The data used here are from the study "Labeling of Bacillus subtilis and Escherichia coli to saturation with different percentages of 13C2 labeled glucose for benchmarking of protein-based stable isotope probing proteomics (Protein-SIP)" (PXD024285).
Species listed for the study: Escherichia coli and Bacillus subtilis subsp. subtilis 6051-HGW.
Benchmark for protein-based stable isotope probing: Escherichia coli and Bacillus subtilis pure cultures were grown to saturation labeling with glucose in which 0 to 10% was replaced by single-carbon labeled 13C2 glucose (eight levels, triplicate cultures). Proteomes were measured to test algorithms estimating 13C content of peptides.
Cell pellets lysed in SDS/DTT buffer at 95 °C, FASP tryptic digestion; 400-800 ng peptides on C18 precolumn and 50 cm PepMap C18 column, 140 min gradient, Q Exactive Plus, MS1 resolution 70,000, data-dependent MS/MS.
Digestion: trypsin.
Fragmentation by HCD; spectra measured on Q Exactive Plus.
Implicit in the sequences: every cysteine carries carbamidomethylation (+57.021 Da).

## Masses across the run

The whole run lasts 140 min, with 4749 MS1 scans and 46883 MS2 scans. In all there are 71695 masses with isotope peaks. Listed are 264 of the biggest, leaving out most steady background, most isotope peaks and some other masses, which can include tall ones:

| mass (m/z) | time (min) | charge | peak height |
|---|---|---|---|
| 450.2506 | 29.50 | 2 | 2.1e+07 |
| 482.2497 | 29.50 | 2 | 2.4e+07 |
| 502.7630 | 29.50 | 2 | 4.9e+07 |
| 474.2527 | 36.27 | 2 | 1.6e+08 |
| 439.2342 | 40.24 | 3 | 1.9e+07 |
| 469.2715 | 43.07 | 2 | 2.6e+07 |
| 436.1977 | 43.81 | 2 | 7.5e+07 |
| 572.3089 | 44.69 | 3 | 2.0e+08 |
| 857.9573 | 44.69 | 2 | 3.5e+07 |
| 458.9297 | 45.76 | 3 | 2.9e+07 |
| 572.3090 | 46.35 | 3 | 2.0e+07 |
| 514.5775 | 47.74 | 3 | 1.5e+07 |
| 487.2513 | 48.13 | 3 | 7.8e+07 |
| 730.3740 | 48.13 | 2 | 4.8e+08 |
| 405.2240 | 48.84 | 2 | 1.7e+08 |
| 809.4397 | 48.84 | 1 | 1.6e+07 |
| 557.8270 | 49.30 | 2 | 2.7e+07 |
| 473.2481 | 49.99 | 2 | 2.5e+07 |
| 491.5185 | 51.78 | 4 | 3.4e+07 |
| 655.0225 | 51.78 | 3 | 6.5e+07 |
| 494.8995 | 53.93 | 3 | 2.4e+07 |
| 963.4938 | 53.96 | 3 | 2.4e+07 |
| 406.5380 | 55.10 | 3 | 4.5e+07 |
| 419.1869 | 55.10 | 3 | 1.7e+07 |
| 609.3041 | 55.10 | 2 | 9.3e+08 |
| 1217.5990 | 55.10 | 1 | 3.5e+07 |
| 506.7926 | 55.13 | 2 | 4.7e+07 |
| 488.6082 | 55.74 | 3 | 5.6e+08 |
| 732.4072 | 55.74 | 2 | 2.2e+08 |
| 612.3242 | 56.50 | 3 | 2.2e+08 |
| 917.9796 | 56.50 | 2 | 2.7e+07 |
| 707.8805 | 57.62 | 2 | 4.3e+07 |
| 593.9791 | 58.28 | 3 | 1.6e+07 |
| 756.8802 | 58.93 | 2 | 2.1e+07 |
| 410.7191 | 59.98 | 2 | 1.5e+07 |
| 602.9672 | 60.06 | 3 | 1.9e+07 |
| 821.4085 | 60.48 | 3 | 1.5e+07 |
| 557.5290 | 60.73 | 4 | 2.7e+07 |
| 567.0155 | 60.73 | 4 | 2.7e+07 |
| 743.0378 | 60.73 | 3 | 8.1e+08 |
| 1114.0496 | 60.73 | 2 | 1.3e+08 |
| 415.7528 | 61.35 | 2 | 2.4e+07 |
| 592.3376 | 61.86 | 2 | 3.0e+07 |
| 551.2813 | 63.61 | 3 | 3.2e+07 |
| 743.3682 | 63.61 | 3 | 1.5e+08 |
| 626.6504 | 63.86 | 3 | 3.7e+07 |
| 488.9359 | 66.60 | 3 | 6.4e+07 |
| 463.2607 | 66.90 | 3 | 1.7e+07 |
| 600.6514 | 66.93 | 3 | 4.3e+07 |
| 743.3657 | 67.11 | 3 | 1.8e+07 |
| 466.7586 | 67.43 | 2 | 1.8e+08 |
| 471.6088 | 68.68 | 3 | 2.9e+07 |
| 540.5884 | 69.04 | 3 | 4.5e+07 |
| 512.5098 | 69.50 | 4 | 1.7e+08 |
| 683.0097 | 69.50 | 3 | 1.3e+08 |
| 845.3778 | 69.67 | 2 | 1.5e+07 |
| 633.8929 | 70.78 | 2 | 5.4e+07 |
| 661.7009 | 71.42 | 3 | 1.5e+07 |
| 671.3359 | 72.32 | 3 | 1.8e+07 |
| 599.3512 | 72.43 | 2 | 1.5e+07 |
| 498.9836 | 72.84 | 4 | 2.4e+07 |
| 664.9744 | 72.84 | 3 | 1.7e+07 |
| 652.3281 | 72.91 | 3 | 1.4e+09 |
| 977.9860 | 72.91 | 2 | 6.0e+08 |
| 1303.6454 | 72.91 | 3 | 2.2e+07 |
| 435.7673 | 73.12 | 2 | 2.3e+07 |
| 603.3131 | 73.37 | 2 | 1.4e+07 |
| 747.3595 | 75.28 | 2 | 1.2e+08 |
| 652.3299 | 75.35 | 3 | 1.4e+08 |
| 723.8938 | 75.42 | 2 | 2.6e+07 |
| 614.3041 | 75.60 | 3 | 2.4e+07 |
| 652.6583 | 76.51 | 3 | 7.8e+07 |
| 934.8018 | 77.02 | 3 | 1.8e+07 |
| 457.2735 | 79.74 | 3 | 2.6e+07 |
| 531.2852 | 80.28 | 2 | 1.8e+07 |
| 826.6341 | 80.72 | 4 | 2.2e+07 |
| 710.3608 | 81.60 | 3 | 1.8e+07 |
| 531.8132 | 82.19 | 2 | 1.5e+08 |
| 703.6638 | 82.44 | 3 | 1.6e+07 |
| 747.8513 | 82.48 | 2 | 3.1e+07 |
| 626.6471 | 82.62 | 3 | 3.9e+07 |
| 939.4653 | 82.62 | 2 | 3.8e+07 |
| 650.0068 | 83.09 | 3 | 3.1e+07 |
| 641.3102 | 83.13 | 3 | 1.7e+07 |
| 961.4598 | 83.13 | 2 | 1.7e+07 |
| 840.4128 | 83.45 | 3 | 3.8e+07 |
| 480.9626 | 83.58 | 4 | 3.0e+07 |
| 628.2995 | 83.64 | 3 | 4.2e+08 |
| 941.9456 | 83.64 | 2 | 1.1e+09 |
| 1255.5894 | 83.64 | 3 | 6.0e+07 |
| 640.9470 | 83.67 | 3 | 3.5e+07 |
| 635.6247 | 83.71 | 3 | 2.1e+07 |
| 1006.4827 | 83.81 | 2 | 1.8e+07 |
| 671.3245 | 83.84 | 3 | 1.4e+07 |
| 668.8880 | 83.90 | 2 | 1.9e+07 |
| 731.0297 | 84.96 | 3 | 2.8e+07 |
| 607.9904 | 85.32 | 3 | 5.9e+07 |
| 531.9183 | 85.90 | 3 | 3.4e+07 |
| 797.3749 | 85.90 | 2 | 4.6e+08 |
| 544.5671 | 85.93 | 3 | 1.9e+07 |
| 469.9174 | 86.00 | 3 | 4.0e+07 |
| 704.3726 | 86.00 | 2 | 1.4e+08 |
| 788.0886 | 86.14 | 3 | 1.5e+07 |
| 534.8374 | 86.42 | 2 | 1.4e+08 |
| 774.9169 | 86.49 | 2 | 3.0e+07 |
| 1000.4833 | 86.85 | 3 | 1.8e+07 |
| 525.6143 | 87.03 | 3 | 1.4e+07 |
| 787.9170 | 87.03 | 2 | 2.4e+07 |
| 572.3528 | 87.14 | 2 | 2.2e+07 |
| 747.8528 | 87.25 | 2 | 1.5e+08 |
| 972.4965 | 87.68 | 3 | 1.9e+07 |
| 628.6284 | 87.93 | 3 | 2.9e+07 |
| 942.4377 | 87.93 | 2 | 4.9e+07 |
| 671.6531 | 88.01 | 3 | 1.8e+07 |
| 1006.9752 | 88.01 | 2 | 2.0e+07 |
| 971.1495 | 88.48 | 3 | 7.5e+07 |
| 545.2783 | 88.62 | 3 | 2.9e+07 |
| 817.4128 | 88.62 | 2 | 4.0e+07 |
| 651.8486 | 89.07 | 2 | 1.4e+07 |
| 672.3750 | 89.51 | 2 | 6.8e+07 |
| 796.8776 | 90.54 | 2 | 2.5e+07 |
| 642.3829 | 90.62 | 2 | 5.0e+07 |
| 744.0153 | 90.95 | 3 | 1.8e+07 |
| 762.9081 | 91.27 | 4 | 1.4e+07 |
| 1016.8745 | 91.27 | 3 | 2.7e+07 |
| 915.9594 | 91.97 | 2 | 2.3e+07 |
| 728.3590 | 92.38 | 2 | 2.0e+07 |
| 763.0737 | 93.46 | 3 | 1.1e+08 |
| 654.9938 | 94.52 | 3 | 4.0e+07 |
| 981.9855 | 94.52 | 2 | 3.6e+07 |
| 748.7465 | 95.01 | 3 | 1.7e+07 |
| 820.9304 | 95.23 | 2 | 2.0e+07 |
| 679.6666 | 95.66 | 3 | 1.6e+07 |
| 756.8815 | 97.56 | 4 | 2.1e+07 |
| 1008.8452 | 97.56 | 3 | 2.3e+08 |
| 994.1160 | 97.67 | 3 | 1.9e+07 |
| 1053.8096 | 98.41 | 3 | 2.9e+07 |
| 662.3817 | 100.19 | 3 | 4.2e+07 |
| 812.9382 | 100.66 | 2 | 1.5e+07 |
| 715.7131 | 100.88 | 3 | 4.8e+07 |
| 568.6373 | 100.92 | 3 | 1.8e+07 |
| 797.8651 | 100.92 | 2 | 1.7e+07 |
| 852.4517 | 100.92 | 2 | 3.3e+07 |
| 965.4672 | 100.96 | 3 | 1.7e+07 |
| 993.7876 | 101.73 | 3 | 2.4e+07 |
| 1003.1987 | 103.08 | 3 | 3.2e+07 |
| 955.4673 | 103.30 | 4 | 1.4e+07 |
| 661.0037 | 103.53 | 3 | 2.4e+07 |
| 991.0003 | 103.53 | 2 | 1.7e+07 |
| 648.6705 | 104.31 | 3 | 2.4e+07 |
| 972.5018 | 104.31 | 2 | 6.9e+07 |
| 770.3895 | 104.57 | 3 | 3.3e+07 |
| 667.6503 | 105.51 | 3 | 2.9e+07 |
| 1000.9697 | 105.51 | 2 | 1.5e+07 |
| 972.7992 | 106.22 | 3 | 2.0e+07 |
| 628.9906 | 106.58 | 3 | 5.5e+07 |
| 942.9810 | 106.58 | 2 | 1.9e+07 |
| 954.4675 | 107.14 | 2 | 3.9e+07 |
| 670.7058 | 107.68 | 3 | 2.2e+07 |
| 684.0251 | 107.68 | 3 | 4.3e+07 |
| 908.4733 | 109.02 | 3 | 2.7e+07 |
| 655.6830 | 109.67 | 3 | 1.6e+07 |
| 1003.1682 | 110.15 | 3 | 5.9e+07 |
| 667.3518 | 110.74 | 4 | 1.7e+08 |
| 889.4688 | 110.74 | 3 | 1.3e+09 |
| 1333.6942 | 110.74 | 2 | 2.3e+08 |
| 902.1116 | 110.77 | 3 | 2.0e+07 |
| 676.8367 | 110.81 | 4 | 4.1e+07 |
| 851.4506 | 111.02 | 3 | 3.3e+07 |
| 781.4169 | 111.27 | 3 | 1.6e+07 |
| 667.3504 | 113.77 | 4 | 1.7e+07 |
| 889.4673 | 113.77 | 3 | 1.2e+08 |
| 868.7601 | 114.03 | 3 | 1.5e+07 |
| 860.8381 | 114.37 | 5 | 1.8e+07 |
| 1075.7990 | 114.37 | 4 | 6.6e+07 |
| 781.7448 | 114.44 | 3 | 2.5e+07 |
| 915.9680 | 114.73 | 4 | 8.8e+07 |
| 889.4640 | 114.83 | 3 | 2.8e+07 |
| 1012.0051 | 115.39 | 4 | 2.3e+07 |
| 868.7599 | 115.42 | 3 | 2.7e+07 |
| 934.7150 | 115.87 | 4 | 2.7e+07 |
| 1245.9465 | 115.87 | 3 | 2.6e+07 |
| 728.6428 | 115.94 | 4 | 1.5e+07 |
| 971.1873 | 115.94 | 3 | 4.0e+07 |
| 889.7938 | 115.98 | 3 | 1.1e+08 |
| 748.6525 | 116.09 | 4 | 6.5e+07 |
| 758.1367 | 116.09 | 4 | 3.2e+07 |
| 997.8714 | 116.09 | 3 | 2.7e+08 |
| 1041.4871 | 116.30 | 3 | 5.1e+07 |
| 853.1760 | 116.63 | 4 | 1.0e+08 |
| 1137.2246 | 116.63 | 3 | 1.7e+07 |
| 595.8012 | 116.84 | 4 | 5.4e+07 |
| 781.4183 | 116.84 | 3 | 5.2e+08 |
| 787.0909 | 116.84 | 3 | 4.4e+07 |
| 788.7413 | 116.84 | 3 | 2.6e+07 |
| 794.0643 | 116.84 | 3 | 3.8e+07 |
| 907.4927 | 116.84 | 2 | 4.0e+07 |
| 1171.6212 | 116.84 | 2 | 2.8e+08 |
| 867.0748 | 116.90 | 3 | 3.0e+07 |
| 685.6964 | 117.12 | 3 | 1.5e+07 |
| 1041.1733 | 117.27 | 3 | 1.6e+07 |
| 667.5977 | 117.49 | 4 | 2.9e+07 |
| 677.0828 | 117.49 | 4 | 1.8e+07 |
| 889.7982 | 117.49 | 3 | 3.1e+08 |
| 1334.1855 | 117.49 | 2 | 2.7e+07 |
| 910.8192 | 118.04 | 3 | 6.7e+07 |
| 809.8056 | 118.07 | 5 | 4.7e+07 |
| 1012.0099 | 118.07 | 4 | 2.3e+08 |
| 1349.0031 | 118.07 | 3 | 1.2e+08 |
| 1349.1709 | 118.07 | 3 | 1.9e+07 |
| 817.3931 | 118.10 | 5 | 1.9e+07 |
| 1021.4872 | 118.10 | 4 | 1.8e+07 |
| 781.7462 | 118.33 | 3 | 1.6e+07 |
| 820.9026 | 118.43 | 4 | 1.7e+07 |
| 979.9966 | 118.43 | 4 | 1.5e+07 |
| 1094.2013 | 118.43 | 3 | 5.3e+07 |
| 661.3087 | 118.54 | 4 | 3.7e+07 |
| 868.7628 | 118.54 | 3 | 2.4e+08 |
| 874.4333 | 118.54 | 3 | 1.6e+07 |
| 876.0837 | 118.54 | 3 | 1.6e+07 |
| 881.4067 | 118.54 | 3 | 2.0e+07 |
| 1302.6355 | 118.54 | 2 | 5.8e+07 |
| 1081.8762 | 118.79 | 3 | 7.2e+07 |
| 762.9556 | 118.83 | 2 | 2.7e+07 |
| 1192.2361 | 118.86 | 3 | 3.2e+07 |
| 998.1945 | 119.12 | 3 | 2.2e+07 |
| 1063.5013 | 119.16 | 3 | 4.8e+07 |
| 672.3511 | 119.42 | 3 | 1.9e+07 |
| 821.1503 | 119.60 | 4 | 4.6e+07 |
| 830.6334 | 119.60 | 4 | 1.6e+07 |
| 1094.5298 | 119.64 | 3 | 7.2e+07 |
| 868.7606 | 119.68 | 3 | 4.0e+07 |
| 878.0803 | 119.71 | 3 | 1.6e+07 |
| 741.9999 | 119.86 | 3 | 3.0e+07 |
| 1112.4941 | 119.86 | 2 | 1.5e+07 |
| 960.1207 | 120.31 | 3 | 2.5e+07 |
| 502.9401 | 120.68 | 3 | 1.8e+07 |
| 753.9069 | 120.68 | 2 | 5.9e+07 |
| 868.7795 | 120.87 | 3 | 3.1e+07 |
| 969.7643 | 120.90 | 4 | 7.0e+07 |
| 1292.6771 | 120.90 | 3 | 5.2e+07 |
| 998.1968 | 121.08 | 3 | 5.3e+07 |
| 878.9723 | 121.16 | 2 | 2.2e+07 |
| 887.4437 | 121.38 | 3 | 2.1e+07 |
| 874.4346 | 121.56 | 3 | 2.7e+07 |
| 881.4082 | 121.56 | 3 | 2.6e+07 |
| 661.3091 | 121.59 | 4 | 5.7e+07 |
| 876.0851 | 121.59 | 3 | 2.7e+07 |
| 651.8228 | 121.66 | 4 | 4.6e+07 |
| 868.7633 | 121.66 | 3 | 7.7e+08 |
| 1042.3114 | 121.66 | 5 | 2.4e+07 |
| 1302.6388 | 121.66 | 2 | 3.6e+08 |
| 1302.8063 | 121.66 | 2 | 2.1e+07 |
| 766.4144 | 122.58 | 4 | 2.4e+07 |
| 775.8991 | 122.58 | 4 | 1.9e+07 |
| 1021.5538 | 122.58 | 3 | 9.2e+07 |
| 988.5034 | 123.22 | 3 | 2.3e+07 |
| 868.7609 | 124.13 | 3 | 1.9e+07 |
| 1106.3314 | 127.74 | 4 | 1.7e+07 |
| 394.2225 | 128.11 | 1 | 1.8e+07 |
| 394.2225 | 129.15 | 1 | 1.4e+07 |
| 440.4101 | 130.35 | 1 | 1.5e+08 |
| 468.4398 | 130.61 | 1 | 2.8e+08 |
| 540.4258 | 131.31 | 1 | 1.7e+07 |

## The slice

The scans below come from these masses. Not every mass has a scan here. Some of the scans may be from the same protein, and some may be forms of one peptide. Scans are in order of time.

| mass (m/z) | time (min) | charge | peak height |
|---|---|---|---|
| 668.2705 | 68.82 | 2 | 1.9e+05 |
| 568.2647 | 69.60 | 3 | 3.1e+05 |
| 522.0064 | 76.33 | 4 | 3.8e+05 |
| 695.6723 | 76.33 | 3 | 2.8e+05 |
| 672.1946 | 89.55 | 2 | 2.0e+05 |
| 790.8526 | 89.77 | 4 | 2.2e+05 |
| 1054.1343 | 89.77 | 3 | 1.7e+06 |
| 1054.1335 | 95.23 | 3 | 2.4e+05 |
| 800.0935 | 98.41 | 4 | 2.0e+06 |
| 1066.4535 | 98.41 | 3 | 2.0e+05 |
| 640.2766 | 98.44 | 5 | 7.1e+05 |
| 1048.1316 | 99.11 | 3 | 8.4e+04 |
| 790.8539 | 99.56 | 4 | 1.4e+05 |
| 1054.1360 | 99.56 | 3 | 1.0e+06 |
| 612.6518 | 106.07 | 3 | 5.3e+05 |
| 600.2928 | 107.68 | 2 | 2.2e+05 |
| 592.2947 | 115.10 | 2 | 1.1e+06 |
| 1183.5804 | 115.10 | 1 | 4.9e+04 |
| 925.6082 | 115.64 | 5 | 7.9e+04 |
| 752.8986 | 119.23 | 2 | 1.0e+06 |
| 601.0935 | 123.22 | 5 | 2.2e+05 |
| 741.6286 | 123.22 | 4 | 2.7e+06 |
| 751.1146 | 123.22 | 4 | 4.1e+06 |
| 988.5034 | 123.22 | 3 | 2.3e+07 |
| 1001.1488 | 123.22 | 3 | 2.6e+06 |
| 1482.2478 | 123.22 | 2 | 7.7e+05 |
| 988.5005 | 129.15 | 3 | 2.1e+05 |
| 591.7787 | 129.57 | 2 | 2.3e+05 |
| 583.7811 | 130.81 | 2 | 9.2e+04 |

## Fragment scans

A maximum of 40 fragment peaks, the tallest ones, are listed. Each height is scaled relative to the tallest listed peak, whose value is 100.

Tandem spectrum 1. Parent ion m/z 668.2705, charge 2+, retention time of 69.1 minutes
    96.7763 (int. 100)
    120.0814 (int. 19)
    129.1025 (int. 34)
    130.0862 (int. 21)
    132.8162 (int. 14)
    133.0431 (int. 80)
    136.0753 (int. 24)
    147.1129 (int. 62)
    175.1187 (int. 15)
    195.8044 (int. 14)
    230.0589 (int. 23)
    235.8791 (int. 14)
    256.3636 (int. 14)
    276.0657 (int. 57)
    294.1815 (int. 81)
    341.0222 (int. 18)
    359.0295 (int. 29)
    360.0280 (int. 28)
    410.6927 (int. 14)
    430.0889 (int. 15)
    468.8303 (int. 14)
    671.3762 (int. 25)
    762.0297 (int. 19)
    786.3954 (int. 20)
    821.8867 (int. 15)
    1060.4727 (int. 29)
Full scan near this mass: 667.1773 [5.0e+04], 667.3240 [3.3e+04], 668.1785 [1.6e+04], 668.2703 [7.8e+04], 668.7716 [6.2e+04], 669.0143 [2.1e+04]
Annotated peaks:
120.0814 F immonium
129.1025 y1-H2O
130.0862 y1-NH3
133.0431 a1
136.0753 Y immonium
147.1129 y1
276.0657 b2
294.1815 y2
671.3762 y5
786.3954 y6
1060.4727 y8
Best hit: CDNCDYTLFK (prob. 99%)

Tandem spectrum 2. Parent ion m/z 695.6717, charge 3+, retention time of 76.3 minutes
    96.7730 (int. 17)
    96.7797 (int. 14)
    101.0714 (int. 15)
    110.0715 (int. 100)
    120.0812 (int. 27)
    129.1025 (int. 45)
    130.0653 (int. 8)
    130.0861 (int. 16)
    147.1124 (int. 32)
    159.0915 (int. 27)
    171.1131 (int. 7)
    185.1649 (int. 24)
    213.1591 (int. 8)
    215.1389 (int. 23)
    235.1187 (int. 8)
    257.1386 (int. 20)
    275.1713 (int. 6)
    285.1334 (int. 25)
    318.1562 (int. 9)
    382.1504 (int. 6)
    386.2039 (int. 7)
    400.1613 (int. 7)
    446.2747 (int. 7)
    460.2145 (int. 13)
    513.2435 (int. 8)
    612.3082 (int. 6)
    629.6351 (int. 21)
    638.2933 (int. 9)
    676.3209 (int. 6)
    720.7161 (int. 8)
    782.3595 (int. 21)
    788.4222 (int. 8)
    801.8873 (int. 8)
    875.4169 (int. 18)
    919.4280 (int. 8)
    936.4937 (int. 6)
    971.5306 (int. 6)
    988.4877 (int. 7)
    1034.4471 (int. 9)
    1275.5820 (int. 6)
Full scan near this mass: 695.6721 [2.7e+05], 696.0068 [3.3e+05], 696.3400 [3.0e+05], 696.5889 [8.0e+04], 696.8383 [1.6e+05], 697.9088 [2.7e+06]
Annotated peaks:
101.0714 Q immonium
110.0715 H immonium
120.0812 F immonium
129.1025 y1-H2O
130.0861 y1-NH3
147.1124 y1
171.1131 a2
185.1649 internal LV-CO
213.1591 internal LV
235.1187 internal PH
257.1386 internal HF-CO
275.1713 y2
285.1334 internal HF
318.1562 b3-H2O
386.2039 y3-NH3
400.1613 internal HFD
460.2145 y7^2
513.2435 internal HFDL
629.6351 y16^3
638.2933 y11^2
782.3595 y6
801.8873 y14^2
875.4169 y15^2
919.4280 y7
1034.4471 y8
1275.5820 y11
Best hit: TPHFDLVGAIDHTYDQQK (prob. 90%)

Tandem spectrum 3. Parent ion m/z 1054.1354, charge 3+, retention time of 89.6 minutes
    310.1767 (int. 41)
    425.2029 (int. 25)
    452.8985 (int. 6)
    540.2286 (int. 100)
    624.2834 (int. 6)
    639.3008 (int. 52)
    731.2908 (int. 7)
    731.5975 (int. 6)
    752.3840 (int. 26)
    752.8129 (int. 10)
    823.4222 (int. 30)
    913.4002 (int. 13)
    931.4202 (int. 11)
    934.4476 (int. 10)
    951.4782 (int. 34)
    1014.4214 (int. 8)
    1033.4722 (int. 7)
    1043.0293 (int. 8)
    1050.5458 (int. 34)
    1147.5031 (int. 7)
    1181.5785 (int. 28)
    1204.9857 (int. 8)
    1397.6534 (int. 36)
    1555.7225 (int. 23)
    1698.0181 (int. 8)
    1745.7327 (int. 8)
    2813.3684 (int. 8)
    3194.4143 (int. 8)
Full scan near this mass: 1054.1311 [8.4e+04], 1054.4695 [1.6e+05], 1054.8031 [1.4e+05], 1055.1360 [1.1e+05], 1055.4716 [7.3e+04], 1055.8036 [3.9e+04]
Annotated peaks:
310.1767 y2
425.2029 y3
540.2286 y4
639.3008 y5
731.2908 b6
752.3840 y6
752.8129 b14^2
823.4222 y7
913.4002 b8-H2O
931.4202 b8
934.4476 y8-NH3
951.4782 y8
1050.5458 y9
1147.5031 b10
1181.5785 y10
1397.6534 y12
1555.7225 y14
1745.7327 b17-H2O
Best hit: EYTEHASITDGGNETSASEMVQALVN[+0.9840]DYK (prob. 99%)

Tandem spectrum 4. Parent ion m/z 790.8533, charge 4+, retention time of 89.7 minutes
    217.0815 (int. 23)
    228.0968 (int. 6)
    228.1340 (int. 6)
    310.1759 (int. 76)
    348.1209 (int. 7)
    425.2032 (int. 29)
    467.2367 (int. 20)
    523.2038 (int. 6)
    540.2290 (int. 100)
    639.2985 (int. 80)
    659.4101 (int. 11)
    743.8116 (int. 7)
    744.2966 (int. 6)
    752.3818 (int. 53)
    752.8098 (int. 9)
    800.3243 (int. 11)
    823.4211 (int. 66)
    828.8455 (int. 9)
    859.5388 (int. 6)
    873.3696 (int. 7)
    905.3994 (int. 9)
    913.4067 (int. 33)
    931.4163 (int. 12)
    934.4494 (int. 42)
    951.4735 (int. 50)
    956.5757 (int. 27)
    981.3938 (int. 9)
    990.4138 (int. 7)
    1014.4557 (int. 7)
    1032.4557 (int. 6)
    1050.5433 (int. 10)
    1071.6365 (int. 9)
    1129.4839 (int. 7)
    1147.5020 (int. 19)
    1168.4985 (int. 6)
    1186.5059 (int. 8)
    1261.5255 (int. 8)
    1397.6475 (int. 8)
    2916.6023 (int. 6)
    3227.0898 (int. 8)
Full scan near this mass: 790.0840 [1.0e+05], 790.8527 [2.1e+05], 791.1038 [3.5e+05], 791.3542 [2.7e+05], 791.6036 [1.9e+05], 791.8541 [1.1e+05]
The same neutral mass as scan 3, at another charge and at about the same time. Shared peaks include that scan's y3, y4, y5, y6, y7, y8, y9 and y12.
Annotated peaks:
217.0815 internal TD
228.1340 internal VQ
310.1759 y2
348.1209 internal SEM
425.2032 y3
467.2367 y8-H2O^2
523.2038 b4
540.2290 y4
639.2985 y5
743.8116 b14-H2O^2
744.2966 b14-NH3^2
752.3818 y6
752.8098 b14^2
800.3243 b7-H2O
823.4211 y7
873.3696 b17-H2O^2
913.4067 b8-H2O
931.4163 b8
934.4494 y8-NH3
951.4735 y8
981.3938 b19-H2O^2
990.4138 b19^2
1014.4557 b9-H2O
1032.4557 b9
1050.5433 y9
1129.4839 b10-H2O
1147.5020 b10
1186.5059 b11-H2O
1261.5255 b12
1397.6475 y12
Best hit: EYTEHASITDGGNETSASEMVQALVN[+0.9840]DYK (prob. 99%)

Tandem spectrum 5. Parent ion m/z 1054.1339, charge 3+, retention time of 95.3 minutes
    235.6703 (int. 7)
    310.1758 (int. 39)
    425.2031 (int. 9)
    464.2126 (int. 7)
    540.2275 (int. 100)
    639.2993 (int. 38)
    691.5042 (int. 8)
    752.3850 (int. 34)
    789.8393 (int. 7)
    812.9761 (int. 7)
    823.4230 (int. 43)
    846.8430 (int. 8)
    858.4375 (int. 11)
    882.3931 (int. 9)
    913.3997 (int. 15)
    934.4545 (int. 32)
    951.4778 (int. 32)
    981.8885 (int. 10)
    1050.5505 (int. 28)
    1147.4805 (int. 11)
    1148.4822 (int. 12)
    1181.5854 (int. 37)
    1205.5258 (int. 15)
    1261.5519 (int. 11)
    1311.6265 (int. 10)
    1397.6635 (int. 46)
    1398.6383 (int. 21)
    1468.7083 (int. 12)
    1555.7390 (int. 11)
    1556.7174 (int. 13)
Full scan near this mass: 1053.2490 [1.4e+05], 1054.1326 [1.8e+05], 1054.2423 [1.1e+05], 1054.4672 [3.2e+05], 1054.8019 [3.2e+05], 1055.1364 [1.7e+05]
Same neutral mass as scan 4, in a different charge state, but 6 min later. Shared peaks include that scan's y3, y4, y5, y6, y7, y8, y9 and y12.
Annotated peaks:
310.1758 y2
425.2031 y3
540.2275 y4
639.2993 y5
752.3850 y6
823.4230 y7
846.8430 b16^2
913.3997 b8-H2O
934.4545 y8-NH3
951.4778 y8
981.8885 b19-NH3^2
1050.5505 y9
1147.4805 b10
1148.4822 b10 13C
1181.5854 y10
1261.5519 b12
1397.6635 y12
1468.7083 y13
1555.7390 y14
Best hit: EYTEHASITDGGNETSASEMVQALVN[+0.9840]DYK (prob. 98%)

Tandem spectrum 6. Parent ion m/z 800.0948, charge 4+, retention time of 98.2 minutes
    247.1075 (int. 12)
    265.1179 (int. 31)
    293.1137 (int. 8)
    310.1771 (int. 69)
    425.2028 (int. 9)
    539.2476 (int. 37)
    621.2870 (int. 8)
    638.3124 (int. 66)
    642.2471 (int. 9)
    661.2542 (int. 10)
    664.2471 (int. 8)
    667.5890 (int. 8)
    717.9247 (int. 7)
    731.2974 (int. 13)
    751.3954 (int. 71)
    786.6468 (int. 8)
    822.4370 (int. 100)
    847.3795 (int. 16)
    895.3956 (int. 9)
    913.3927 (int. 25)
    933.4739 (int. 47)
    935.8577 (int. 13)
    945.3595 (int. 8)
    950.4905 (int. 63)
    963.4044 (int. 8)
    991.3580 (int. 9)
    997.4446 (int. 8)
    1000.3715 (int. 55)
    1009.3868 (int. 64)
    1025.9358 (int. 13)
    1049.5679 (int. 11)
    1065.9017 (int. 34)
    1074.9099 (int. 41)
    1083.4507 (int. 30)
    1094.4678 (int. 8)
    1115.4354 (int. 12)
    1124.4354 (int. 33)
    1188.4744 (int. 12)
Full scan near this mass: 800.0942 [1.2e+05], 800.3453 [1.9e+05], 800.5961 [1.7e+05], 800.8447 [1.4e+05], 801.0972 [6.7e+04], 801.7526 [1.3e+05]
Relative to scan 3, this peptide measures about 36.97 Da heavier. The peaks in common include that scan's b6, y2 and y3.
Annotated peaks:
265.1179 a2
293.1137 b2
310.1771 y2
425.2028 y3
539.2476 y4
621.2870 y5-NH3
638.3124 y5
642.2471 b5-H2O
731.2974 b6
751.3954 y6
822.4370 y7
847.3795 y15^2
913.3927 b8-H2O
933.4739 y8-NH3
950.4905 y8
997.4446 y18^2
1000.3715 b19-H2O^2
1009.3868 b19^2
1025.9358 y19^2
1049.5679 y9
1065.9017 b20-H2O^2
1074.9099 b20^2
1083.4507 y20^2
1115.4354 b21-H2O^2
1124.4354 b21^2
1188.4744 b22^2
Best hit: EYTEHASITDGGNETSASEMVQALVNDYK plus a potassium ion in place of a proton (+37.956 Da), site not determined (prob. 90%)

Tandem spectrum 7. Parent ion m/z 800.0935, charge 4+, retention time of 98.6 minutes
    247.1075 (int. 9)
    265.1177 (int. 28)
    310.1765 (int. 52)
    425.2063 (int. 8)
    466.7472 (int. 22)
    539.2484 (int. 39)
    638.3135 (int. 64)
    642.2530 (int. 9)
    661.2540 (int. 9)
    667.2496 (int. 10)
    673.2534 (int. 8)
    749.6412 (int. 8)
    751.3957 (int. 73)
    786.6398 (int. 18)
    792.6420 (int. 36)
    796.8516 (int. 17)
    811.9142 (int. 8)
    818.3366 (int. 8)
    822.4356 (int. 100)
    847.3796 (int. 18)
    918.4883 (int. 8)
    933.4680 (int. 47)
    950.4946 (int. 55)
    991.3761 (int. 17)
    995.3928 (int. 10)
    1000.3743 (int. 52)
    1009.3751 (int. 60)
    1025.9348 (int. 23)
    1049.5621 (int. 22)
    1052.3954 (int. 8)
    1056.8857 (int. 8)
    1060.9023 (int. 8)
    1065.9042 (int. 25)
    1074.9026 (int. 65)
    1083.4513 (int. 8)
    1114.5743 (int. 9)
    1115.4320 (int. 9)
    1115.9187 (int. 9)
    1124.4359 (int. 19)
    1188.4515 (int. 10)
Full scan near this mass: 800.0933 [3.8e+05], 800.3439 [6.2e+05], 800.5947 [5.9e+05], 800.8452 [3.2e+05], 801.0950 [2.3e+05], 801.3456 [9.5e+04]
The same precursor as scan 6 and at about the same time. A modification may sit on another residue here, which would move the fragments between the two sites. The peaks in common include scan 6's y5, y6, y7, y8, y9, y15^2, y19^2 and y20^2.
Annotated peaks:
265.1177 a2
310.1765 y2
425.2063 y3
466.7472 y8-H2O^2
539.2484 y4
638.3135 y5
642.2530 b5-H2O
751.3957 y6
796.8516 y14^2
818.3366 b7
822.4356 y7
847.3796 y15^2
933.4680 y8-NH3
950.4946 y8
1000.3743 b19-H2O^2
1009.3751 b19^2
1025.9348 y19^2
1049.5621 y9
1065.9042 b20-H2O^2
1074.9026 b20^2
1083.4513 y20^2
1115.4320 b21-H2O^2
1115.9187 b21-NH3^2
1124.4359 b21^2
Best hit: EYTEHASITDGGNETSASEMVQALVNDYK + a calcium ion in place of two protons (+37.947 Da) (site open) (prob. 90%)

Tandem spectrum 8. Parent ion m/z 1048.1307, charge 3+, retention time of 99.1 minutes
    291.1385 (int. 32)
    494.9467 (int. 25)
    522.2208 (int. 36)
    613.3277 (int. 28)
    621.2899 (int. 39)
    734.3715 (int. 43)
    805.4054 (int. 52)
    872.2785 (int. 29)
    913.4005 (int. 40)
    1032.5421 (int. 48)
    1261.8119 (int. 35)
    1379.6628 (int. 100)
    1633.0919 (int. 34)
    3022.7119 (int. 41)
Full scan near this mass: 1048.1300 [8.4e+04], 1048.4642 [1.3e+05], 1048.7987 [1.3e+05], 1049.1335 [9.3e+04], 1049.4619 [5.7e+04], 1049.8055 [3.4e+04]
Annotated peaks:
522.2208 y4
621.2899 y5
734.3715 y6
805.4054 y7
913.4005 b8-H2O
1032.5421 y9
1379.6628 y12
Best hit: EYTEHASITDGGNETSASEMVQALVN[-17.0265]DYK (prob. 40%); none of these (prob. 60%)

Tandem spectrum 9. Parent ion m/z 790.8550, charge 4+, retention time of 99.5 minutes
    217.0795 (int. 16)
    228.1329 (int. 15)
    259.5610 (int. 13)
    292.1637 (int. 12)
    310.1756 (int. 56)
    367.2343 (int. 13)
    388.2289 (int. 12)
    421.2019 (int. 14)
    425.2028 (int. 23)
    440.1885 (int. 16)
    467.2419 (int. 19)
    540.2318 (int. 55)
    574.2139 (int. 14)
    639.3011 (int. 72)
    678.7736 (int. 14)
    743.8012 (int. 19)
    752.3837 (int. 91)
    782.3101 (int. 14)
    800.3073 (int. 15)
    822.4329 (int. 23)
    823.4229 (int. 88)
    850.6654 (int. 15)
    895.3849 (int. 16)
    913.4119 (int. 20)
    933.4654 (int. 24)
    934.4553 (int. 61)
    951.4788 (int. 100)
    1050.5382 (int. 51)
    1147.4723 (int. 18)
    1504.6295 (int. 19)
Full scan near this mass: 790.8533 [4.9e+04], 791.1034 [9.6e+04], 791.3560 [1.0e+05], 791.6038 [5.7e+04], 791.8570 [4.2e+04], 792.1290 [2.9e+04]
The same neutral mass as scan 3, at another charge, but 10 min later. The peaks in common include that scan's y2, y3, y4, y5, y6, y7, y8 and y9.
Annotated peaks:
228.1329 internal VQ
292.1637 y2-H2O
310.1756 y2
425.2028 y3
467.2419 y8-H2O^2
540.2318 y4
639.3011 y5
743.8012 b14-H2O^2
752.3837 y6
800.3073 b7-H2O
823.4229 y7
913.4119 b8-H2O
933.4654 y8-H2O
934.4553 y8-NH3
951.4788 y8
1050.5382 y9
1147.4723 b10
1504.6295 b14
Best hit: EYTEHASITDGGNETSASEMVQALVN[+0.9840]DYK (prob. 90%)

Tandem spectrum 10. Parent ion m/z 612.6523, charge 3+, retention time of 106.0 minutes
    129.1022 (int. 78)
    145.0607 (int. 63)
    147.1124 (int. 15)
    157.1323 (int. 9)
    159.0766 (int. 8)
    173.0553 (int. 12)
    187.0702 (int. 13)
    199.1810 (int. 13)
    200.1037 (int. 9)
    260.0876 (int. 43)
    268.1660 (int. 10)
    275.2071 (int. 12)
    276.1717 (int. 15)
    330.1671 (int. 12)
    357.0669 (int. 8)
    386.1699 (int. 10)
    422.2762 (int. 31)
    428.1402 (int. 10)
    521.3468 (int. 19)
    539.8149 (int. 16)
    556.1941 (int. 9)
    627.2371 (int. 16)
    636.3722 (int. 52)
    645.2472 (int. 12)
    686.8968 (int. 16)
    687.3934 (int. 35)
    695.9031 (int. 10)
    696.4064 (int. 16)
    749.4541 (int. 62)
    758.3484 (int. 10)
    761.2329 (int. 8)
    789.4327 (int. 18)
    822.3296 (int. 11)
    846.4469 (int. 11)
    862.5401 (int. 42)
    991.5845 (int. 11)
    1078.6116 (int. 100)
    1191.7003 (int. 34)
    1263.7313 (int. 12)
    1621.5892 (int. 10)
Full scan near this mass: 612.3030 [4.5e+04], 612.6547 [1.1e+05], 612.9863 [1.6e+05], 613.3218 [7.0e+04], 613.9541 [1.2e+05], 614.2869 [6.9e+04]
Annotated peaks:
129.1022 y1-H2O
145.0607 b2
147.1124 y1
159.0766 internal GE-CO
173.0553 internal GD
187.0702 internal GE
200.1037 internal QA
260.0876 b3
275.2071 y2
276.1717 internal FK
330.1671 internal ISE
386.1699 internal GEQA
422.2762 y3
428.1402 b5-H2O
521.3468 y4
539.8149 y9^2
556.1941 b6-H2O
627.2371 b7-H2O
636.3722 y5
645.2472 b7
686.8968 y12-H2O^2
687.3934 y12-NH3^2
695.9031 y12^2
696.4064 y12^2 13C
749.4541 y6
846.4469 y15^2
862.5401 y7
991.5845 y8
1078.6116 y9
1191.7003 y10
Best hit: SGDGEQAISELLDVFKK (prob. 99%)

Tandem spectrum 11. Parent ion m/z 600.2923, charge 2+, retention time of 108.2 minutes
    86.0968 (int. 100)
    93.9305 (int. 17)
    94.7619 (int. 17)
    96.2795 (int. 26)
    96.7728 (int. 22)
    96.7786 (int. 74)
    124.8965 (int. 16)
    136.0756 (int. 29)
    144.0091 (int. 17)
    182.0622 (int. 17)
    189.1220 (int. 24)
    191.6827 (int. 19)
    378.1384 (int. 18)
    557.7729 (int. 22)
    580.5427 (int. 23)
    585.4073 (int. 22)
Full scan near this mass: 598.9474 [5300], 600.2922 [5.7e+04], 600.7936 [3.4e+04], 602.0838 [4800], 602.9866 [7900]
Annotated peaks:
86.0968 L/I immonium
136.0756 Y immonium
189.1220 y2
Best hit: QVWM[+15.9949]LSSYLG (prob. 60%); none of these (prob. 40%)

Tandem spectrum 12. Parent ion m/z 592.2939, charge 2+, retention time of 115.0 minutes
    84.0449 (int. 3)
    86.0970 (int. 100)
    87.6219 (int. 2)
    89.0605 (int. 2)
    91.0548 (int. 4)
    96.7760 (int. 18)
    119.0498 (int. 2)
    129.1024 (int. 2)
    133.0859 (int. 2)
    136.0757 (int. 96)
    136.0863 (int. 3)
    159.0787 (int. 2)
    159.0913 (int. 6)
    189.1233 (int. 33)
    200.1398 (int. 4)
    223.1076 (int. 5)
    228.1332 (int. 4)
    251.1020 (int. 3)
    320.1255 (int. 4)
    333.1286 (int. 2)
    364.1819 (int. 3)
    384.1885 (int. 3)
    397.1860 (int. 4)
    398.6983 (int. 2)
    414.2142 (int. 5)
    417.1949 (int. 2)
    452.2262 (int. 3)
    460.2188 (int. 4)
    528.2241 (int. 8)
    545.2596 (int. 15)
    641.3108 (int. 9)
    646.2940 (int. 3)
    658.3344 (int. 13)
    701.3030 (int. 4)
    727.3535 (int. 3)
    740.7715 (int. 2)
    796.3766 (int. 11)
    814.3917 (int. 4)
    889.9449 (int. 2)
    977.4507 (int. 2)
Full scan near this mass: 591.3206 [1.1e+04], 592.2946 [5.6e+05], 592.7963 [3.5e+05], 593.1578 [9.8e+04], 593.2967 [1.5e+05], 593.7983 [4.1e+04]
Annotated peaks:
84.0449 Q-NH3 immonium
86.0970 L/I immonium
136.0757 Y immonium
159.0913 W immonium
189.1233 y2
200.1398 a2
223.1076 internal SY-CO
228.1332 b2
251.1020 internal SY
397.1860 b3-NH3
414.2142 b3
417.1949 internal VWM
528.2241 b4-NH3
545.2596 b4
641.3108 b5-NH3
658.3344 b5
727.3535 b6-H2O
814.3917 b7-H2O
977.4507 b8-H2O
Best hit: QVWMLSSYLG (prob. 99%)

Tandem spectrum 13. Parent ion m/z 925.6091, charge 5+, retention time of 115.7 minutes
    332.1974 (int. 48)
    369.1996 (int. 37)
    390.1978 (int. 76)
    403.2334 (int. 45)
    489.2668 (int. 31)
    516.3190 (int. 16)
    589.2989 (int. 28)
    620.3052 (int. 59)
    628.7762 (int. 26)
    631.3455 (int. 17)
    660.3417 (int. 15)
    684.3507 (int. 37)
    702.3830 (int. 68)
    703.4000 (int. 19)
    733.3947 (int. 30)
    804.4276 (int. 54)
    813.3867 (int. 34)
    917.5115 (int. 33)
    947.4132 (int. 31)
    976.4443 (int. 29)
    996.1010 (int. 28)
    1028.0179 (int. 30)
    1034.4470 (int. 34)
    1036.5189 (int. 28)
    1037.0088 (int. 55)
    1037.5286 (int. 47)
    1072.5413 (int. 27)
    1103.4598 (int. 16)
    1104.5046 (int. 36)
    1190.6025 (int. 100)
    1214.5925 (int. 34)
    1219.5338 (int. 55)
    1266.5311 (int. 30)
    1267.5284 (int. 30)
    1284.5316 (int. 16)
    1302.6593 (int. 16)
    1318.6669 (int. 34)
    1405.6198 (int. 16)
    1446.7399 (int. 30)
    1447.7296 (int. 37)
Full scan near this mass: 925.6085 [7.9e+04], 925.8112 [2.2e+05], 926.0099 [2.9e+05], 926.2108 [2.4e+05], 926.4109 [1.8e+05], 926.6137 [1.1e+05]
Annotated peaks:
369.1996 y3
684.3507 y6
813.3867 y7
947.4132 b8
976.4443 y8
1034.4470 b9
1103.4598 b10-H2O
1104.5046 y9
1219.5338 y10
1266.5311 b11-H2O
1267.5284 b11-H2O 13C
1284.5316 b11
1405.6198 y11
Best hit: TSTDYHEISSYLELNADYLHTMATFDEAWDQYESEVHGR (prob. 90%)

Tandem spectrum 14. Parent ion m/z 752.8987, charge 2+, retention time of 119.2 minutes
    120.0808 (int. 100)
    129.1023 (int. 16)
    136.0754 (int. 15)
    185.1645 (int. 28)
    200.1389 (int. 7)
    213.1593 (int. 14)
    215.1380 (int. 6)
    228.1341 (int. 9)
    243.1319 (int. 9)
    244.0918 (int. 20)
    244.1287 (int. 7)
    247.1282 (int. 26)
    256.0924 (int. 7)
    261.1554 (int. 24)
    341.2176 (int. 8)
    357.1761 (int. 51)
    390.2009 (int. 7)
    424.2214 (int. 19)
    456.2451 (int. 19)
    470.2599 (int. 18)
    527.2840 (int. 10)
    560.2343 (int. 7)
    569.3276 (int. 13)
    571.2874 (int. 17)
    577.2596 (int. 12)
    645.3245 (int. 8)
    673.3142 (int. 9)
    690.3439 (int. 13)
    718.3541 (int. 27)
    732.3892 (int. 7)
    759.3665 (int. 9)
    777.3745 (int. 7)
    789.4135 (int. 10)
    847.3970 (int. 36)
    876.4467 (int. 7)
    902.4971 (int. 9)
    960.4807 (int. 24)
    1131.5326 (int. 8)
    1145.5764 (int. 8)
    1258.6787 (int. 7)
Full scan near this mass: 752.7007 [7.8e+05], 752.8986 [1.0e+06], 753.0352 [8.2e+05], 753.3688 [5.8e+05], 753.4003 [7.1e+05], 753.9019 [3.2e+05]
Annotated peaks:
136.0754 Y immonium
247.1282 y2
341.2176 internal QLV
357.1761 b3
456.2451 y4-H2O
470.2599 b4
569.3276 b5
732.3892 b6
789.4135 b7
902.4971 b8
1145.5764 b10
Best hit: IDQLVYGLENIID (prob. 99%)
Probably co-isolated: VIGYQDTVADSFIEFFYNK (3+), giving b2 213.1593, y2 261.1554, y3 424.2214, y4 571.2874, y5 718.3541, b7 777.3745, y6 847.3970, b8 876.4467, y7 960.4807

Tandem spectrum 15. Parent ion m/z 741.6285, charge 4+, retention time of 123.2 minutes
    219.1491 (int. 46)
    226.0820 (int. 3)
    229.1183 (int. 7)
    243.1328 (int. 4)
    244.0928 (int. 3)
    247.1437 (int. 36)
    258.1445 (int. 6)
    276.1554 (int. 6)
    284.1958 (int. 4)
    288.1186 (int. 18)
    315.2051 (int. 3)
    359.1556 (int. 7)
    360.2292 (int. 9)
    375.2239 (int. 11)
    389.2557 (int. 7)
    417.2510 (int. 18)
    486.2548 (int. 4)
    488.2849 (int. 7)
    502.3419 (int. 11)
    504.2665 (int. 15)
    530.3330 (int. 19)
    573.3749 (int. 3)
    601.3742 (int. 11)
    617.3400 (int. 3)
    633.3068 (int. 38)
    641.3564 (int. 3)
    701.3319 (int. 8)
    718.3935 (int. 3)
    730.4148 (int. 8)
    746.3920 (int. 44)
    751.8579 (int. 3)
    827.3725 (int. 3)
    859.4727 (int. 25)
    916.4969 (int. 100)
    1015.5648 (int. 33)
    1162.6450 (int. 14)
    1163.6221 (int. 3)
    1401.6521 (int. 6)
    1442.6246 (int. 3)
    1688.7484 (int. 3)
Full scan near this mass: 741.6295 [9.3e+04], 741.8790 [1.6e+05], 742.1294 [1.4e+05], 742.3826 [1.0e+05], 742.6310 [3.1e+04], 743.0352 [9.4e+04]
Annotated peaks:
219.1491 a2
226.0820 internal EN-H2O
229.1183 internal DL
243.1328 internal IE
244.0928 internal EN
247.1437 b2
258.1445 y2-H2O
276.1554 y2
284.1958 internal IGL
288.1186 internal TAD
359.1556 internal ATAD
360.2292 b3
375.2239 y3
389.2557 a4
417.2510 b4
486.2548 y4-H2O
502.3419 a5
504.2665 y4
530.3330 b5
573.3749 a6
601.3742 b6
633.3068 y5
730.4148 b7
746.3920 y6
916.4969 y8
1015.5648 y9
1162.6450 y10
1401.6521 b13
Best hit: FVIGLAEENQDNATADLFVGLIEEVEK (prob. 99%)

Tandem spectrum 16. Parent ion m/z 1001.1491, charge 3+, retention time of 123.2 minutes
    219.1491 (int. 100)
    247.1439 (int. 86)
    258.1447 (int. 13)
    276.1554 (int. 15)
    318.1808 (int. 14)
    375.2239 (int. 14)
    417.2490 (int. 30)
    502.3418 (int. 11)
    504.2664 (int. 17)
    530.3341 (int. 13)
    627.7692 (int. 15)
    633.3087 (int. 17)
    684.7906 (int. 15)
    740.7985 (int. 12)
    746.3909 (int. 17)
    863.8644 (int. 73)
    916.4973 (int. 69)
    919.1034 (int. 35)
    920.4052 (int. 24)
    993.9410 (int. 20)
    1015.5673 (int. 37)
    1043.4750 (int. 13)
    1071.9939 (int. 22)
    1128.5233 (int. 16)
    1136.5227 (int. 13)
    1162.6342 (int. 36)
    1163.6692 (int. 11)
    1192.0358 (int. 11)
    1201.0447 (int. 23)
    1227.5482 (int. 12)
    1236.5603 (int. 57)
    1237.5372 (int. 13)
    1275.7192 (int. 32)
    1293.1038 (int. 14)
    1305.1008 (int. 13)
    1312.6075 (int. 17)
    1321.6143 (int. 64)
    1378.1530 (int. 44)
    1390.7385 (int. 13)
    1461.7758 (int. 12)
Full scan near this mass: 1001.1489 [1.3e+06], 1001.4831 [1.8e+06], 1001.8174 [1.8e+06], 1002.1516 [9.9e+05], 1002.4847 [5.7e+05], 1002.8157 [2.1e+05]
Compared with scan 15, this peptide measures about 37.94 Da heavier. The peaks in common include that scan's y2, y3, y4, y5, y6, y8, y9 and y10.
Annotated peaks:
219.1491 a2
247.1439 b2
258.1447 y2-H2O
276.1554 y2
375.2239 y3
417.2490 b4
502.3418 a5
504.2664 y4
530.3341 b5
633.3087 y5
746.3909 y6
916.4973 y8
919.1034 y25^3
1015.5673 y9
1071.9939 y19^2
1136.5227 y20^2
1162.6342 y10
1192.0358 y21-H2O^2
1201.0447 y21^2
1227.5482 y22-H2O^2
1236.5603 y22^2
1275.7192 y11
1293.1038 y23^2
1312.6075 y24-H2O^2
1321.6143 y24^2
1378.1530 y25^2
1390.7385 y12
1461.7758 y13
Best hit: FVIGLAEENQDNATADLFVGLIEEVEK plus a calcium ion in place of two protons (+37.947 Da), site not determined (prob. 90%)

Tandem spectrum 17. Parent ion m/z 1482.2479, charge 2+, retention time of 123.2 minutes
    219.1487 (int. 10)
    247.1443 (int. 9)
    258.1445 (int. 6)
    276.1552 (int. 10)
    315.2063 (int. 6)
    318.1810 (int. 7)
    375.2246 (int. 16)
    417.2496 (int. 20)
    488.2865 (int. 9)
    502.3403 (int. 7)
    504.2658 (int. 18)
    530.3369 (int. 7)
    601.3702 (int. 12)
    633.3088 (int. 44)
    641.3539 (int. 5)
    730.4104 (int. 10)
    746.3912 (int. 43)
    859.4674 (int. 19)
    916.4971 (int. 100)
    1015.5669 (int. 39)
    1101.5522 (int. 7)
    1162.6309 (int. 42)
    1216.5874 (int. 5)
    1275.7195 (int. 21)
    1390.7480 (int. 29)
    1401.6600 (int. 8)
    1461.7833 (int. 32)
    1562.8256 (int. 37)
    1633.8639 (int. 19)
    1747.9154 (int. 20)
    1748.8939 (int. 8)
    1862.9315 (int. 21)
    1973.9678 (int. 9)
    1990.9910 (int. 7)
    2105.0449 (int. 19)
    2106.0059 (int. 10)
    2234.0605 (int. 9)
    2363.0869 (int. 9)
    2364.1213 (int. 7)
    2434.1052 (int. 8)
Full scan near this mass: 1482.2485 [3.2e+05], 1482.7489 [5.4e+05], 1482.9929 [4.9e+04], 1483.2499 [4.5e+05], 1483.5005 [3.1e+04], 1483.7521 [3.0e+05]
Same neutral mass as scan 15, at another charge and at about the same time. Recurring here: scan 15's y2, y3, y4, y5, y6, y8, y9 and y10.
Annotated peaks:
219.1487 a2
247.1443 b2
258.1445 y2-H2O
276.1552 y2
375.2246 y3
417.2496 b4
502.3403 a5
504.2658 y4
530.3369 b5
601.3702 b6
633.3088 y5
730.4104 b7
746.3912 y6
859.4674 b8
916.4971 y8
1015.5669 y9
1101.5522 b10
1162.6309 y10
1216.5874 b11
1275.7195 y11
1390.7480 y12
1401.6600 b13
1461.7833 y13
1562.8256 y14
1633.8639 y15
1747.9154 y16
1862.9315 y17
1973.9678 y18-NH3
1990.9910 y18
2105.0449 b20
2234.0605 y20
Best hit: FVIGLAEENQDNATADLFVGLIEEVEK (prob. 99%)

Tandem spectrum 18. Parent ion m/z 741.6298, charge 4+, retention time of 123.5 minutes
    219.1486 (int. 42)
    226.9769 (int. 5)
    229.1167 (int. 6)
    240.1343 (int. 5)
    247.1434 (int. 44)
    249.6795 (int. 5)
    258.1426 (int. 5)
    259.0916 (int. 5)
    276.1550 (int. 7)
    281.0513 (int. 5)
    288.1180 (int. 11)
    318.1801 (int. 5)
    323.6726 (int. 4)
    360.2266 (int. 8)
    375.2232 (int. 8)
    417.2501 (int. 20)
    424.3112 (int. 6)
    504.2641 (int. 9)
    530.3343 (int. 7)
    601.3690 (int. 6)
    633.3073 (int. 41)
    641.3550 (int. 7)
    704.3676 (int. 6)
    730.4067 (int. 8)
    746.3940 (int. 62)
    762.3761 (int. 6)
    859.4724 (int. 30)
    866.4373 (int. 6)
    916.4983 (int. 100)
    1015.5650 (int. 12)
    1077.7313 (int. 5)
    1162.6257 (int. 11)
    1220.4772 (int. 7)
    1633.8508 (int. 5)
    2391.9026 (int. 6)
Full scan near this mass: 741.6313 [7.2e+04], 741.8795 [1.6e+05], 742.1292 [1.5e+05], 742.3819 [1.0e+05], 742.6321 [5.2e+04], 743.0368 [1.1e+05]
Same precursor as scan 15 and at about the same time. Recurring here: scan 15's y2, y3, y4, y5, y6, y8, y9 and y10.
Annotated peaks:
219.1486 a2
229.1167 internal DL
247.1434 b2
258.1426 y2-H2O
259.0916 internal EE
276.1550 y2
288.1180 internal TAD
360.2266 b3
375.2232 y3
417.2501 b4
504.2641 y4
530.3343 b5
601.3690 b6
633.3073 y5
730.4067 b7
746.3940 y6
916.4983 y8
1015.5650 y9
1162.6257 y10
1633.8508 y15
Best hit: FVIGLAEENQDNATADLFVGLIEEVEK (prob. 99%)

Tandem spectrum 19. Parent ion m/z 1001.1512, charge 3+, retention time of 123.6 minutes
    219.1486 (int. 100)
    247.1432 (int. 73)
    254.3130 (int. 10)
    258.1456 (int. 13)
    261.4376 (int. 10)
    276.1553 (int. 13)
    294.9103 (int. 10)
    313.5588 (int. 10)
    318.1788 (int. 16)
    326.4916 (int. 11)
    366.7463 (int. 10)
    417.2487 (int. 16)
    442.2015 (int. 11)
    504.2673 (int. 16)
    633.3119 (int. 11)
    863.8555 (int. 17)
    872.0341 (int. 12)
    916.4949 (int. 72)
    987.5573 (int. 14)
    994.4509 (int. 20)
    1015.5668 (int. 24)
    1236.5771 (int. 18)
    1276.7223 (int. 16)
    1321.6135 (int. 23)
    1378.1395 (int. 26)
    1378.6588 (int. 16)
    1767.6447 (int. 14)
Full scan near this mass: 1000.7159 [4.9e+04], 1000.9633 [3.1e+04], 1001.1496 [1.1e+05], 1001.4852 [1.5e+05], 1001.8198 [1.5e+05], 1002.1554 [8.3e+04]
Annotated peaks:
219.1486 a2
247.1432 b2
258.1456 y2-H2O
276.1553 y2
417.2487 b4
504.2673 y4
633.3119 y5
916.4949 y8
1015.5668 y9
1236.5771 y22^2
1321.6135 y24^2
1378.1395 y25^2
Best hit: FVIGLAEENQDNATADLFVGLIEEVEK, carrying a calcium ion in place of two protons (+37.947 Da) at an undetermined site (prob. 40%); none of these (prob. 60%)

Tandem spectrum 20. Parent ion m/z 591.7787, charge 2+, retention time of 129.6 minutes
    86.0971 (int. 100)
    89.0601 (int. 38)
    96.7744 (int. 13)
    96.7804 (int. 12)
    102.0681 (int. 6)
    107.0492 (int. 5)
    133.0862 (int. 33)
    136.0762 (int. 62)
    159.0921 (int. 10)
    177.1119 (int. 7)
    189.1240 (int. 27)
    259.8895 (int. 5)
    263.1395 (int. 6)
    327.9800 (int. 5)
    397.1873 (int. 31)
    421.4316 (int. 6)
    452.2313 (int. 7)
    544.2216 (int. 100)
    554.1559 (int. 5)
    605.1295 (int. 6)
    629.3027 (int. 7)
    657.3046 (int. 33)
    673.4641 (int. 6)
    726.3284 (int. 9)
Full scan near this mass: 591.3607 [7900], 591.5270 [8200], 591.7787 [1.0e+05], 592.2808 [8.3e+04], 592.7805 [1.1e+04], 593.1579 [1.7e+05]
Relative to scan 12, the neutral mass is about 1.03 Da lighter. Recurring here: scan 12's y2. Shifted by that mass: that scan's b4 to 544.2216, b5 to 657.3046.
Annotated peaks:
86.0971 L/I immonium
136.0762 Y immonium
159.0921 W immonium
189.1240 y2
397.1873 b3
544.2216 b4
657.3046 b5
726.3284 b6-H2O
Best hit: [-17.0265]-QVWM[+15.9949]LSSYLG (prob. 90%)

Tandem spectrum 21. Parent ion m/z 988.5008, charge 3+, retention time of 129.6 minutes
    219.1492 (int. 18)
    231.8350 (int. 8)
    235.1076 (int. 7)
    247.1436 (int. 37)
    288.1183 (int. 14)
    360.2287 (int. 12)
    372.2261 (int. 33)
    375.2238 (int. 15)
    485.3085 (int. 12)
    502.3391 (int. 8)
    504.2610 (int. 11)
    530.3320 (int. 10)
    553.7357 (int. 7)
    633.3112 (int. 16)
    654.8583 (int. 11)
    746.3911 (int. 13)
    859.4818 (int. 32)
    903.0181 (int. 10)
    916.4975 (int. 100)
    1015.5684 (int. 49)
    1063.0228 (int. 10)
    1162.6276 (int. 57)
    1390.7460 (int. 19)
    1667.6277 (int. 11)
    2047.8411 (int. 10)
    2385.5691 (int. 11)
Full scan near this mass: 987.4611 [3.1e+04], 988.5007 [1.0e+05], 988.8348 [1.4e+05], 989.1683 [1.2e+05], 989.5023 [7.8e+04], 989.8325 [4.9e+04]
The same neutral mass as scan 17, at another charge, but 6 min later. Recurring here: scan 17's y3, y4, y5, y6, y8, y9, y10 and y12.
Annotated peaks:
219.1492 a2
247.1436 b2
288.1183 internal TAD
360.2287 b3
375.2238 y3
502.3391 a5
504.2610 y4
530.3320 b5
633.3112 y5
746.3911 y6
859.4818 y7
916.4975 y8
1015.5684 y9
1162.6276 y10
1390.7460 y12
Best hit: FVIGLAEENQDNATADLFVGLIEEVEK (prob. 90%)

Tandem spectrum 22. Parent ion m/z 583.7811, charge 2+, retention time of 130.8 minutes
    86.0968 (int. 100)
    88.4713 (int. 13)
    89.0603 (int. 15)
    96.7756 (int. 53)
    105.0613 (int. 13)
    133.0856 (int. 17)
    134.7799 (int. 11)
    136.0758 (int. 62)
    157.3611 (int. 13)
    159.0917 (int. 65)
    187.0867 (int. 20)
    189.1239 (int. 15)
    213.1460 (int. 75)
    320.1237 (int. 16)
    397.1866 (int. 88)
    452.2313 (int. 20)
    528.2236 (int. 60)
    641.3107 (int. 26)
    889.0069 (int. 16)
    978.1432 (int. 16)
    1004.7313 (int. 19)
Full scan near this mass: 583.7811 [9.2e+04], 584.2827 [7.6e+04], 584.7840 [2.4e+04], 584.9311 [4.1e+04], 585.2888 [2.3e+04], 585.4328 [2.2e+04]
Relative to scan 20, the neutral mass is about 16.00 Da lighter. Recurring here: that scan's b3 and y2. Moved by the same mass: that scan's b4 to 528.2236, b5 to 641.3107.
Annotated peaks:
86.0968 L/I immonium
136.0758 Y immonium
159.0917 W immonium
189.1239 y2
397.1866 b3
528.2236 b4
641.3107 b5
Best hit: [-17.0265]-QVWMLSSYLG (prob. 90%)

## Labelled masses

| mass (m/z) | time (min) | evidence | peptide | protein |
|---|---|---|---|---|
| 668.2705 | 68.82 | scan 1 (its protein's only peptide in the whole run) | CDNCDYTLFK | yjzI (or a close relative) (rests on one peptide) |
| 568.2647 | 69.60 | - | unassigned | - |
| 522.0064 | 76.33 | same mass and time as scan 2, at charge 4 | TPHFDLVGAIDHTYDQQK | dapB |
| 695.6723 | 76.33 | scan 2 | TPHFDLVGAIDHTYDQQK | dapB |
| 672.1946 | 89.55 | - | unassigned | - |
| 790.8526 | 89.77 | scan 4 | EYTEHASITDGGNETSASEMVQALVN[+0.9840]DYK | mrgA |
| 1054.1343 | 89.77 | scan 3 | EYTEHASITDGGNETSASEMVQALVN[+0.9840]DYK | mrgA |
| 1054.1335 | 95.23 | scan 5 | EYTEHASITDGGNETSASEMVQALVN[+0.9840]DYK | mrgA |
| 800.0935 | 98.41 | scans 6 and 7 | EYTEHASITDGGNETSASEMVQALVNDYK with a potassium ion in place of a proton (+37.956 Da) (unlocalised) | mrgA |
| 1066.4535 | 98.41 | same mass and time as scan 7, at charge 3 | EYTEHASITDGGNETSASEMVQALVNDYK, carrying a calcium ion in place of two protons (+37.947 Da) at an undetermined site | mrgA |
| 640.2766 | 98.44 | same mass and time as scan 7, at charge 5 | EYTEHASITDGGNETSASEMVQALVNDYK + a calcium ion in place of two protons (+37.947 Da) (site open) | mrgA |
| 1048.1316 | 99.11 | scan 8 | EYTEHASITDGGNETSASEMVQALVN[-17.0265]DYK (only a guess) | mrgA, if the peptide is right |
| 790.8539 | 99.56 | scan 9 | EYTEHASITDGGNETSASEMVQALVN[+0.9840]DYK | mrgA |
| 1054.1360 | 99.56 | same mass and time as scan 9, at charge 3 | EYTEHASITDGGNETSASEMVQALVN[+0.9840]DYK | mrgA |
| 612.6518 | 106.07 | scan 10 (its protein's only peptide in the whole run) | SGDGEQAISELLDVFKK | csoR (rests on one peptide) |
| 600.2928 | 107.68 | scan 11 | QVWM[+15.9949]LSSYLG (uncertain) | mrgA, if the peptide is right |
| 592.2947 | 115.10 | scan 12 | QVWMLSSYLG | mrgA |
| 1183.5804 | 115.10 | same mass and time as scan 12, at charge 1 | QVWMLSSYLG | mrgA |
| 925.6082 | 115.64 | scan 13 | TSTDYHEISSYLELNADYLHTMATFDEAWDQYESEVHGR | yozE |
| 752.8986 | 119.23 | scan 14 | IDQLVYGLENIID | dapB |
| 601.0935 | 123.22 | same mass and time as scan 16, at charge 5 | FVIGLAEENQDNATADLFVGLIEEVEK plus a calcium ion in place of two protons (+37.947 Da), site not determined | mrgA |
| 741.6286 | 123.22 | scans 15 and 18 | FVIGLAEENQDNATADLFVGLIEEVEK | mrgA |
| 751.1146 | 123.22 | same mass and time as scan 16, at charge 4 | FVIGLAEENQDNATADLFVGLIEEVEK, carrying a calcium ion in place of two protons (+37.947 Da) at an undetermined site | mrgA |
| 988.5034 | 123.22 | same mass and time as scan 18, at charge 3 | FVIGLAEENQDNATADLFVGLIEEVEK | mrgA |
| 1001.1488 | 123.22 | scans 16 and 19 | FVIGLAEENQDNATADLFVGLIEEVEK with a calcium ion in place of two protons (+37.947 Da); the site is not settled | mrgA |
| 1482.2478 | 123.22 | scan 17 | FVIGLAEENQDNATADLFVGLIEEVEK | mrgA |
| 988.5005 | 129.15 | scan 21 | FVIGLAEENQDNATADLFVGLIEEVEK | mrgA |
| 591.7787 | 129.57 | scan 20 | [-17.0265]-QVWM[+15.9949]LSSYLG | mrgA |
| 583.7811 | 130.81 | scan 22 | [-17.0265]-QVWMLSSYLG | mrgA |

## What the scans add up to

- Scans 2 and 14: 2 peptides of 4-hydroxy-tetrahydrodipicolinate reductase (dapB, P42976). These scans cover residues 28-45 and 255-267 of its 267 residues.
- Scans 3, 4, 5, 6, 7, 9, 12, 15, 16, 17, 18, 20, 21 and 22: 3 peptides of Metalloregulation DNA-binding stress protein (mrgA, P37960). These scans cover residues 81-109 and 117-153 of its 153 residues. Scans 8, 11 and 19 may belong here too.